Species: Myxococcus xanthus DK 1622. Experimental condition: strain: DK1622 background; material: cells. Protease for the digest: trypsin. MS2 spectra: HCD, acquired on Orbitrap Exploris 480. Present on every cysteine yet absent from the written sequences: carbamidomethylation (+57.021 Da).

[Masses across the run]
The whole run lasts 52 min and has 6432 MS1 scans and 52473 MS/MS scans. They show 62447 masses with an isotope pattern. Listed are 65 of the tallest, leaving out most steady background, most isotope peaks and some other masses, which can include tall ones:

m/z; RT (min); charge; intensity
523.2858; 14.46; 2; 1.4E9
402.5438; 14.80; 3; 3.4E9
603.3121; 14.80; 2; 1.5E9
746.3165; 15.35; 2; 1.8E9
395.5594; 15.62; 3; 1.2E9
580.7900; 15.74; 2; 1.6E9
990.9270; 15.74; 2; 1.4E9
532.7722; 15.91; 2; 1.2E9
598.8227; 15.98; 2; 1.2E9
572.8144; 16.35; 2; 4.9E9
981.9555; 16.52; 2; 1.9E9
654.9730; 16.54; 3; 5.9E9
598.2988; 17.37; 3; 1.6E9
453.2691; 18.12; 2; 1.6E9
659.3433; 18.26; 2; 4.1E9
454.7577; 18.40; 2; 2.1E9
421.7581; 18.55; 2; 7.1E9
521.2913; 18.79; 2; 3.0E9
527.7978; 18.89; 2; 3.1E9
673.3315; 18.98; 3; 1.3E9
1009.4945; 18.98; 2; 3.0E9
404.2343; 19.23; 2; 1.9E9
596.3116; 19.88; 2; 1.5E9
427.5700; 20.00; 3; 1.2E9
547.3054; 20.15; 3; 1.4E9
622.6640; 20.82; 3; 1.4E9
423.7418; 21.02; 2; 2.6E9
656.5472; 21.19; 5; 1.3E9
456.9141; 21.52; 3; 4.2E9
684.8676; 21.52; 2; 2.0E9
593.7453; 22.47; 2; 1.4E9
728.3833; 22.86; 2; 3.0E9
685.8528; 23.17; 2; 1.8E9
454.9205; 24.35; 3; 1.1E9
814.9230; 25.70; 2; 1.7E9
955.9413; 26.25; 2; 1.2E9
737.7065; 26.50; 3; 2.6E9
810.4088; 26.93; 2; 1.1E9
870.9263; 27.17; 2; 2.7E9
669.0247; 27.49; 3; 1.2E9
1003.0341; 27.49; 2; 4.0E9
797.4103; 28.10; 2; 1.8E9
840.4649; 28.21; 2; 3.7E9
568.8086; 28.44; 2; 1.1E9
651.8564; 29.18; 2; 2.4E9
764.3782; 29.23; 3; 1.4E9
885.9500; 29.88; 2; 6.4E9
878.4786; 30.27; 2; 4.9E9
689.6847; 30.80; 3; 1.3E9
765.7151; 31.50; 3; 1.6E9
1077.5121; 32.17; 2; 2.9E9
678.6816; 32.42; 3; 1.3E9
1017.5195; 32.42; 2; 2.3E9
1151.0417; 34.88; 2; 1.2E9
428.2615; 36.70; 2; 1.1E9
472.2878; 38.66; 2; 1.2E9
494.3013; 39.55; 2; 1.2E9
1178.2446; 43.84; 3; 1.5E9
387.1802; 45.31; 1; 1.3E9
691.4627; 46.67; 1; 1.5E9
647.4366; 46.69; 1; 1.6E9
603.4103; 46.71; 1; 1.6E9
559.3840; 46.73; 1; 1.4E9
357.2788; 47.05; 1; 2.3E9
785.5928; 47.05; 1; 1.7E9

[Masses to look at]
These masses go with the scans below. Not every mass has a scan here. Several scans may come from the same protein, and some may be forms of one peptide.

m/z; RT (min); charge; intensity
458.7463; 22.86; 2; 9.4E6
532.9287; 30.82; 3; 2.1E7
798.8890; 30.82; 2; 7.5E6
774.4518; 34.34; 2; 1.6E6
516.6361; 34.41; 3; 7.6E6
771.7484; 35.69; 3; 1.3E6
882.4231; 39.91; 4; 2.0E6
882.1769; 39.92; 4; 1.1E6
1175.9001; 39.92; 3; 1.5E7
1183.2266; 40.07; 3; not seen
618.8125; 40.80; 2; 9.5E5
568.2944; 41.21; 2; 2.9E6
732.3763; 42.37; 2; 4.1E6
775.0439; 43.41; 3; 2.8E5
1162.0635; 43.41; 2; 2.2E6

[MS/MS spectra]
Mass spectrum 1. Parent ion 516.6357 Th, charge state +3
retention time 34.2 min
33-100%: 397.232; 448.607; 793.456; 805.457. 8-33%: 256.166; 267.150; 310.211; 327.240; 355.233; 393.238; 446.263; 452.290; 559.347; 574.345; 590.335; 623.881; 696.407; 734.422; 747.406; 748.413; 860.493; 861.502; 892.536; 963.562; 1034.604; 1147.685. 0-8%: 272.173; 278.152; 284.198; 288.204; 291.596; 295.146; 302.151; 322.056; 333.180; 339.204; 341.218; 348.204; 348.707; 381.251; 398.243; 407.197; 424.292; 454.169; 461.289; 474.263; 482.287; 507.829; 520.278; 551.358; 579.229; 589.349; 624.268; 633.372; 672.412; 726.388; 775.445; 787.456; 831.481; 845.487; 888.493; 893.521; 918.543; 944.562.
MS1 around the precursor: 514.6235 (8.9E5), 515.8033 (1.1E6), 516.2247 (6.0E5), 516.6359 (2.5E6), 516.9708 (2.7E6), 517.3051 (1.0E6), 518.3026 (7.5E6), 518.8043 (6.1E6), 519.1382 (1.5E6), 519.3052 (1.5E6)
Match: GFPVLAAVPHIIEGK (confidence 99%)
From: NADH-quinone oxidoreductase subunit D (nuoD, Q1D8S7)
Fragment matches:
793.46,y7
448.61,y13^3+
397.23,y7^2+
574.35,y11^2+
256.17,int LAA
1034.60,y10
963.56,y9
452.29,int PVLAA
1147.69,y11
559.35,y5
892.54,y8
355.23,int VLAA
446.26,y4
696.41,y6
623.88,y12^2+
590.34,int PHIIE
381.25,int PVLA
284.20,int VLA
482.29,y9^2+
551.36,int PVLAAV
333.18,y3
672.41,y13^2+
339.20,int AAVP
775.45,y7-H2O
302.15,b3
348.71,y6^2+
461.29,int PHII
348.20,int PHI

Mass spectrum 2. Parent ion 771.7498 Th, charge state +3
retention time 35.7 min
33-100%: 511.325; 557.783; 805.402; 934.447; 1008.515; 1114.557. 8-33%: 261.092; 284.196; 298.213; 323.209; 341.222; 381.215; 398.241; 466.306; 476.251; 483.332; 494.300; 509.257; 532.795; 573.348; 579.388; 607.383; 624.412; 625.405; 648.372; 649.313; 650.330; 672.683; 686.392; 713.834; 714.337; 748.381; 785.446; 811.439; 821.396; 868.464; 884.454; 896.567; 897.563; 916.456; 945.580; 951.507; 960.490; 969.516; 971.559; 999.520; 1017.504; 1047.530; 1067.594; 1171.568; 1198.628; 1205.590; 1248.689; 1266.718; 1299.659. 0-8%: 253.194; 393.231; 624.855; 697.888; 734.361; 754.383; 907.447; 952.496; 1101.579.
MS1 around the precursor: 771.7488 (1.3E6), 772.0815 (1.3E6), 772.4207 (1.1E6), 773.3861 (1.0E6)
Match: IALPPKPEVYGTIEGVMSHFK (confidence 90%)
From: NADH-quinone oxidoreductase subunit D (nuoD, Q1D8S7)
Fragment matches:
1008.52,y18^2+
934.45,y8
805.40,y7
1047.53,y9
649.31,y5
1248.69,b12-H2O
1266.72,b12
298.21,b3
672.68,y18^3+
999.52,y18-H2O^2+
945.58,b9
323.21,int PPK
648.37,int PPKPEV
748.38,y6
1205.59,y11
624.86,b12-H2O^2+

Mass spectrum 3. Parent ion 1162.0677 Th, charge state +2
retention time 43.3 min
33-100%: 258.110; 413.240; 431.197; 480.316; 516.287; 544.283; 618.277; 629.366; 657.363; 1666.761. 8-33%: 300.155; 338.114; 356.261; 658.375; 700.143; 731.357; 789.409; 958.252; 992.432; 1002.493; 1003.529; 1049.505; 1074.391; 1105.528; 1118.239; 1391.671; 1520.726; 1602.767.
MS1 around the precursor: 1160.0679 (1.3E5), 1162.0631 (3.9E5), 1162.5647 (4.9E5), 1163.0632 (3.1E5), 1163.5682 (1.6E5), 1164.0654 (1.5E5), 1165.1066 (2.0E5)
Match: MLADLIPTFDTINM(+15.99)IGGEVEQ (confidence 90%)
From: NADH-quinone oxidoreductase subunit D (nuoD, Q1D8S7)
Fragment matches:
544.28,b5
1666.76,y15
258.11,y2-H2O
431.20,b4
657.36,b6
629.37,a6
413.24,int LADL
516.29,a5
618.28,y6
300.16,int LAD
992.43,y9
1602.77,y15-CH4SO
731.36,y7
1105.53,y10

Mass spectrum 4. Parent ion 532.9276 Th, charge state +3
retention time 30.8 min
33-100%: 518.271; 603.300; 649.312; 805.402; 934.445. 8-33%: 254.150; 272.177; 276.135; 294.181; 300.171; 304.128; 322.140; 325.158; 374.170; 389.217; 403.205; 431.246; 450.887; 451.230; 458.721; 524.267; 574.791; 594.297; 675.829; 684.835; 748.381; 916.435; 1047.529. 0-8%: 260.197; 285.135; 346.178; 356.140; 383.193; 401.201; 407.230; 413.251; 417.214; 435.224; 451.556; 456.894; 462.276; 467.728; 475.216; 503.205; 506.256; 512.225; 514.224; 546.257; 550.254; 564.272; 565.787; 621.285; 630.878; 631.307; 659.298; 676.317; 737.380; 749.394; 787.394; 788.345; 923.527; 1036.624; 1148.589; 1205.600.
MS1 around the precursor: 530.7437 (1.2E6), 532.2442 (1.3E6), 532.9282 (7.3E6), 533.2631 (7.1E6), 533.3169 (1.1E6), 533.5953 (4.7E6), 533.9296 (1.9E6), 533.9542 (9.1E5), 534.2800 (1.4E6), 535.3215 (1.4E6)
Compared with scan 2, the neutral mass is about 716.47 Da lighter. Shared peaks include that scan's y5, y6, y7, y8, y9 and y11. Moved by the same mass: scan 2's b12 to 550.25 (b5 here).
Match: EVYGTIEGVMSHFK (confidence 99%)
From: NADH-quinone oxidoreductase subunit D (nuoD, Q1D8S7)
Fragment matches:
805.40,y7
934.45,y8
649.31,y5
603.30,y11^2+
518.27,y4
594.30,y11-H2O^2+
322.14,int YGT
294.18,y2
524.27,y9^2+
1047.53,y9
684.84,y12^2+
916.44,y8-H2O
748.38,y6
458.72,y8-H2O^2+
304.13,int YGT-H2O
675.83,y12-H2O^2+
574.79,y10^2+
403.21,y7^2+
374.17,b3-H2O
325.16,y5^2+
401.20,int GTIE
467.73,y8^2+
676.32,y12-NH3^2+
565.79,y10-H2O^2+
1205.60,y11
285.14,int HF
1148.59,y10
356.14,int MSH
550.25,b5
456.89,y12^3+
503.21,int MSHF
631.31,y5-H2O
787.39,y7-H2O
435.22,int YGTI

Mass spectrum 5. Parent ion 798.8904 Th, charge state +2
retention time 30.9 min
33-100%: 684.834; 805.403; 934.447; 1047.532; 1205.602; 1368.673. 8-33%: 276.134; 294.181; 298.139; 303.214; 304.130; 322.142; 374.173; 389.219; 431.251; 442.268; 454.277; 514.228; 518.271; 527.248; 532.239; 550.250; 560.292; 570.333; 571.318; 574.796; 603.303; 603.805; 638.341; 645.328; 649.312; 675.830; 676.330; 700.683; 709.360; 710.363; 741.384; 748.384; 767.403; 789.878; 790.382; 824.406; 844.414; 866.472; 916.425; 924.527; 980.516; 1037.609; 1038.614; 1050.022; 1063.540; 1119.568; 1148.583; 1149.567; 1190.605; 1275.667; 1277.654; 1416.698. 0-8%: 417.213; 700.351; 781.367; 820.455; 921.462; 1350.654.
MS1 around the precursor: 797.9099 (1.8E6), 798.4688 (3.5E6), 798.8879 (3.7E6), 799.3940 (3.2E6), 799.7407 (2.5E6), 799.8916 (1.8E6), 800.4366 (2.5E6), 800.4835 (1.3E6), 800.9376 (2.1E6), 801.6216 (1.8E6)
The same neutral mass as scan 4, at another charge and at about the same time. The peaks in common include that scan's y7, y8, y9, y10, y10^2+, y11, y11^2+ and y12^2+.
Match: EVYGTIEGVMSHFK (confidence 99%)
From: NADH-quinone oxidoreductase subunit D (nuoD, Q1D8S7)
Fragment matches:
934.45,y8
805.40,y7
1205.60,y11
1047.53,y9
1368.67,y12
684.83,y12^2+
649.31,y5
518.27,y4
1148.58,y10
790.38,prec-NH3^2+
532.24,b5-H2O
789.88,prec-H2O^2+
304.13,int YGT-H2O
322.14,int YGT
676.33,y12-NH3^2+
374.17,b3-H2O
294.18,y2
916.43,y8-H2O
645.33,b6-H2O
675.83,y12-H2O^2+
748.38,y6
603.81,y11^2+ iso1
603.30,y11^2+
550.25,b5
574.80,y10^2+
1350.65,y12-H2O

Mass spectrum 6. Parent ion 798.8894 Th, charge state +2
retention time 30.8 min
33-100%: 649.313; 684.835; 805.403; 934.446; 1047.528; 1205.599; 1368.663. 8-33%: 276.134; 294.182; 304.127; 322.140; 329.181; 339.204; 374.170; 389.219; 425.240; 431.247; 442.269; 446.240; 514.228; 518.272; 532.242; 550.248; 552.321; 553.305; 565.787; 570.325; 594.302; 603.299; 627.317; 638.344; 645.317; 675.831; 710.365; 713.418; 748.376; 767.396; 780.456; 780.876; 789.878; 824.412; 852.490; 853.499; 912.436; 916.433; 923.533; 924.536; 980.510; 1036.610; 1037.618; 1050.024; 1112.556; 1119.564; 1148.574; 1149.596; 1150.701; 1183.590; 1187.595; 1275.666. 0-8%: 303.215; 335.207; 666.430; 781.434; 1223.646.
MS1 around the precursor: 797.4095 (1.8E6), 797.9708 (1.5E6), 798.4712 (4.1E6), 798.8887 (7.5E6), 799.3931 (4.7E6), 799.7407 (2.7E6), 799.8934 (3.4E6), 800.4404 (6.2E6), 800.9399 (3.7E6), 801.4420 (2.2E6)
Same precursor as scan 5 and at about the same time. Shared peaks include scan 5's y7, y8, y9, y10, y11, y11^2+, y12 and y12^2+.
Match: EVYGTIEGVMSHFK (confidence 99%)
From: NADH-quinone oxidoreductase subunit D (nuoD, Q1D8S7)
Fragment matches:
934.45,y8
805.40,y7
1205.60,y11
684.84,y12^2+
1047.53,y9
1368.66,y12
649.31,y5
1148.57,y10
518.27,y4
532.24,b5-H2O
789.88,prec-H2O^2+
322.14,int YGT
675.83,y12-H2O^2+
294.18,y2
304.13,int YGT-H2O
603.30,y11^2+
916.43,y8-H2O
550.25,b5
748.38,y6
374.17,b3-H2O
594.30,y11-H2O^2+
1187.60,y11-H2O
565.79,y10-H2O^2+

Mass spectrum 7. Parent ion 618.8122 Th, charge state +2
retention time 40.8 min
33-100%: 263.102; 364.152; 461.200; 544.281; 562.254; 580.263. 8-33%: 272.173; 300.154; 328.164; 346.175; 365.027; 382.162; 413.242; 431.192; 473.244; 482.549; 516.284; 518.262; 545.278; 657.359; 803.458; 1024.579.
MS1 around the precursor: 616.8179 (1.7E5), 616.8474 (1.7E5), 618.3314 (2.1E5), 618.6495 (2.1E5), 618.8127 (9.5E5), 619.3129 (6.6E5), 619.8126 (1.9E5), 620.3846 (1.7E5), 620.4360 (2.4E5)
Relative to scan 3, this peptide measures about 1086.51 Da lighter. Recurring here: scan 3's b5 and b6. Moved by the same mass: scan 3's y15 to 580.26 (y5 here).
Match: MLADLIPTFDT (confidence 90%)
From: NADH-quinone oxidoreductase subunit D (nuoD, Q1D8S7)
Fragment matches:
580.26,y5
544.28,b5
562.25,y5-H2O
364.15,y3-H2O
263.10,int FD
328.16,int PTF-H2O
516.28,a5
300.15,int LAD
346.18,int PTF
382.16,y3
657.36,b6
413.24,int LADL

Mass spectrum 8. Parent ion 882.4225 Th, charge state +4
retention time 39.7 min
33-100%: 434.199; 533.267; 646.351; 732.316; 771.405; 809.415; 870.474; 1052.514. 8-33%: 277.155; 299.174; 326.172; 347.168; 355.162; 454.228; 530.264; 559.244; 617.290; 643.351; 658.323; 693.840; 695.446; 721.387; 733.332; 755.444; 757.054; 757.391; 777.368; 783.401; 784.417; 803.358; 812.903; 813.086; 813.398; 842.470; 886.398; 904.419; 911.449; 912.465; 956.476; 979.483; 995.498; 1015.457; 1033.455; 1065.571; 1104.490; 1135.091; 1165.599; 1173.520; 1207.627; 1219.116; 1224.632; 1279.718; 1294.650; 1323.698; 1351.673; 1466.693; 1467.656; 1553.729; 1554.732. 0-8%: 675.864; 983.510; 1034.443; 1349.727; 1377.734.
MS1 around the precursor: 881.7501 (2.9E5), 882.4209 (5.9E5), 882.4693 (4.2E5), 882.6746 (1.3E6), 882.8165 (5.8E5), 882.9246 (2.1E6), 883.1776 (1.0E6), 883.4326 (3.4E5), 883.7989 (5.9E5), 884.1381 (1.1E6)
Match: LVMEGIQVPAGEVYDATEASN(+0.98)GELGWYLVSDGR (confidence 98%)
From: NADH-quinone oxidoreductase subunit D (nuoD, Q1D8S7)
Fragment matches:
870.47,b8
809.42,y7
533.27,y5
434.20,y4
1052.51,y9
646.35,y6
771.41,b7
995.50,y8
1165.60,y10
1224.63,b12
347.17,y3
643.35,b6
355.16,int PAGE
454.23,int PAGEV
777.37,y14^2+
1323.70,b13
1554.73,y14 iso1
1466.69,y13
1553.73,y14
299.17,int GIQ
277.16,int YL
1351.67,y12
530.26,b5
1294.65,y11
617.29,int PAGEVY

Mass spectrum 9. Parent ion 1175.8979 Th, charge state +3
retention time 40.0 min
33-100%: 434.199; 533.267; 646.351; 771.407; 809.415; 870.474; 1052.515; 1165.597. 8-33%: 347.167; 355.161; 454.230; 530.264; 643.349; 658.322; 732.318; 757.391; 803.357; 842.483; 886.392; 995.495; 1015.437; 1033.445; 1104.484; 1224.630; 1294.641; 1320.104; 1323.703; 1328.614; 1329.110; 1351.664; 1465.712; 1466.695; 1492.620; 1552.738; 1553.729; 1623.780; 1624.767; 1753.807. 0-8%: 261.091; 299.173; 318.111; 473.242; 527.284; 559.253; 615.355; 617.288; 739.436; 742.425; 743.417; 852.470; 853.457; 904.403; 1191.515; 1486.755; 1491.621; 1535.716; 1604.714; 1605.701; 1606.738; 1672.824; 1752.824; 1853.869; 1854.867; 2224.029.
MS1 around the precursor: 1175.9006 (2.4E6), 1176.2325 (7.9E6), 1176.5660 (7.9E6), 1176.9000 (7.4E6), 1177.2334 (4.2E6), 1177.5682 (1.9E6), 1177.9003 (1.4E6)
Against scan 8, the neutral mass is about 0.99 Da lighter. Recurring here: that scan's y5, y6, y7, y8, y9, y10, y11 and y12. Shifted by that mass: that scan's y13 to 1465.71, y14 to 1552.74.
Match: LVMEGIQVPAGEVYDATEASNGELGWYLVSDGR (confidence 99%)
From: NADH-quinone oxidoreductase subunit D (nuoD, Q1D8S7)
Fragment matches:
434.20,y4
870.47,b8
1052.52,y9
809.42,y7
533.27,y5
646.35,y6
771.41,b7
1165.60,y10
1553.73,y14 iso1
1351.66,y12
1329.11,y25^2+ iso1
1552.74,y14
995.50,y8
643.35,b6
1623.78,y15
347.17,y3
1465.71,y13
1294.64,y11
530.26,b5
1328.61,y25^2+
1320.10,y25-NH3^2+
355.16,int PAGE
842.48,a8
1224.63,b12
1323.70,b13
454.23,int PAGEV
615.36,a6
852.47,b8-H2O
1752.82,y16
473.24,b4
1854.87,y17 iso1
1606.74,y15-NH3
318.11,int MEG
299.17,int GIQ
617.29,int PAGEVY
261.09,int ME
1535.72,y14-NH3
1672.82,b16
1853.87,y17
1486.76,b14

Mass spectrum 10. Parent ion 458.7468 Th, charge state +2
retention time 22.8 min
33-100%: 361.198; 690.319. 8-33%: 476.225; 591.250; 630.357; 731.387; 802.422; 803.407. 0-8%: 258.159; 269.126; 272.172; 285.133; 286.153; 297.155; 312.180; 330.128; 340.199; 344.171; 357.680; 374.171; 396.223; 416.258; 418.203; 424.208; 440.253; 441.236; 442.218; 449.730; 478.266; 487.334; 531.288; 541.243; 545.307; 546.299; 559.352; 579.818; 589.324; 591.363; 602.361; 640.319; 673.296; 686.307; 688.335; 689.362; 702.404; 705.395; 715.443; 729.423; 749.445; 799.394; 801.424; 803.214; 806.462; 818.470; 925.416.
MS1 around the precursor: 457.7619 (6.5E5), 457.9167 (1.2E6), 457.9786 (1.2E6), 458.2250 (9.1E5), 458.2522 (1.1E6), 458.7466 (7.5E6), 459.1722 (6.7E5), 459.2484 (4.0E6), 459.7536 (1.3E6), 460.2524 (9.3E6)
Match: IIVDDWR (confidence 99%)
From: NADH-quinone oxidoreductase subunit D (nuoD, Q1D8S7)
Fragment matches:
690.32,y5
361.20,y2
803.41,y6
591.25,y4
476.23,y3
344.17,y2-NH3
673.30,y5-NH3
330.13,int VDD

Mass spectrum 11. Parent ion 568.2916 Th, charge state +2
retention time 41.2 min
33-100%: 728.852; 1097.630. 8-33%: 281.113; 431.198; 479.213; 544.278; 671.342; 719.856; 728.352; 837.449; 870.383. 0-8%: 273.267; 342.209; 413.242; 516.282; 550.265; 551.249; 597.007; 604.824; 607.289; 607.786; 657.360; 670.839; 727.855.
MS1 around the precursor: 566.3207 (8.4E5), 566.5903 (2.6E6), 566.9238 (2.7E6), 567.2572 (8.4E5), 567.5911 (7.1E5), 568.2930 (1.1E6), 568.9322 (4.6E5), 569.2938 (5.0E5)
Relative to scan 7, the neutral mass is about 101.04 Da lighter. The peaks in common include scan 7's b5 and b6. Shifted by that mass: scan 7's y3 to 281.11 (y2 here), y5 to 479.21 (y4 here).
Match: MLADLIPTFD (confidence 85%)
From: NADH-quinone oxidoreductase subunit D (nuoD, Q1D8S7)
Fragment matches:
479.21,y4
837.45,b8-H2O
544.28,b5
431.20,b4
281.11,y2
657.36,b6
516.28,a5

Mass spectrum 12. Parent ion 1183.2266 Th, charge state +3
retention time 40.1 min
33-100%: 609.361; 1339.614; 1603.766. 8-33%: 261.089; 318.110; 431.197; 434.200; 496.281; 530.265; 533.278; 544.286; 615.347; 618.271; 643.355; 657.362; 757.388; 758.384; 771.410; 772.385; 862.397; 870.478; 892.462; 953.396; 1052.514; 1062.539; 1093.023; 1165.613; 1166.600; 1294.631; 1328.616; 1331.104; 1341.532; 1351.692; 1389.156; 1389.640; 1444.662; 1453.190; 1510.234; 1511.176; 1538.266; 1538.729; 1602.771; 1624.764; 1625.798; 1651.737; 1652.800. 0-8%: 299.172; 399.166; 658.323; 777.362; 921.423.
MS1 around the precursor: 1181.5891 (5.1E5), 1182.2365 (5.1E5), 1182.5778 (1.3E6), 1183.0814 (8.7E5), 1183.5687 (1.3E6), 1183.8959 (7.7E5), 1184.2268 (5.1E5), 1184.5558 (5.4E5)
Match: LVMEGIQVPAGEVYDATEASNGELGWYLVSDGR with a sodium ion in place of a proton (+21.982 Da); the site is not settled (confidence 40%)
From: NADH-quinone oxidoreductase subunit D (nuoD, Q1D8S7), if the peptide is right
Fragment matches:
1339.61,y25^2+
771.41,b7
870.48,b8
1444.66,y27-NH3^2+
1052.51,y9
530.27,b5
1165.61,y10
1389.16,y26^2+
643.36,b6
1602.77,y30^2+
434.20,y4
1351.69,y12
1453.19,y27^2+
1331.10,y25-NH3^2+
1294.63,y11
431.20,int MEGI
533.28,y5
1093.02,y20-H2O^2+
299.17,int GIQ

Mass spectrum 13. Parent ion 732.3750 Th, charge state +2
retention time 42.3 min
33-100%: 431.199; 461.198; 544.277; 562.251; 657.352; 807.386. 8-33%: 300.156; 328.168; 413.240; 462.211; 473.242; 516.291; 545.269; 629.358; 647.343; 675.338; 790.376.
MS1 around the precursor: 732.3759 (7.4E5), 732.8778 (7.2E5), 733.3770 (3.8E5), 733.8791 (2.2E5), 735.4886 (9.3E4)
Against scan 7, the neutral mass is about 227.13 Da heavier. Recurring here: that scan's b5 and b6. Moved by the same mass: that scan's y5 to 807.39 (y7 here).
Match: MLADLIPTFDTIN (confidence 85%)
From: NADH-quinone oxidoreductase subunit D (nuoD, Q1D8S7)
Fragment matches:
807.39,y7
544.28,b5
657.35,b6
461.20,int PTFD
562.25,int PTFDT
431.20,b4
413.24,int LADL
300.16,int LAD
462.21,y4
790.38,y7-NH3

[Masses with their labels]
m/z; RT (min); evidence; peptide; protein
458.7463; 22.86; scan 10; IIVDDWR; nuoD
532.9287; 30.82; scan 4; EVYGTIEGVMSHFK; nuoD
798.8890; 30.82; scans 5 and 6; EVYGTIEGVMSHFK; nuoD
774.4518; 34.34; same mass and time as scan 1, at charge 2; GFPVLAAVPHIIEGK; nuoD
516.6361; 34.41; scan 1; GFPVLAAVPHIIEGK; nuoD
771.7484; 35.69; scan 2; IALPPKPEVYGTIEGVMSHFK; nuoD
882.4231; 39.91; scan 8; LVMEGIQVPAGEVYDATEASN(+0.98)GELGWYLVSDGR; nuoD
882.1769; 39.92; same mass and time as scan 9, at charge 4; LVMEGIQVPAGEVYDATEASNGELGWYLVSDGR; nuoD
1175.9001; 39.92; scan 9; LVMEGIQVPAGEVYDATEASNGELGWYLVSDGR; nuoD
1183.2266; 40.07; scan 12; LVMEGIQVPAGEVYDATEASNGELGWYLVSDGR plus a sodium ion in place of a proton (+21.982 Da), site not determined (only a guess); nuoD, if the peptide is right
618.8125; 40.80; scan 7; MLADLIPTFDT; nuoD
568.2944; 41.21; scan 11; MLADLIPTFD; nuoD
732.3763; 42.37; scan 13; MLADLIPTFDTIN; nuoD
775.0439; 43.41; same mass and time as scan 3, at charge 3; MLADLIPTFDTINM(+15.99)IGGEVEQ; nuoD
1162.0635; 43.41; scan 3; MLADLIPTFDTINM(+15.99)IGGEVEQ; nuoD

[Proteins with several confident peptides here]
- Scans 1, 2, 3, 4, 5, 6, 7, 8, 9, 10, 11 and 13: 9 peptides of NADH-quinone oxidoreductase subunit D (nuoD, Q1D8S7). These scans cover residues 308-368 and 380-415 of its 415 residues. Scan 12 may belong here too.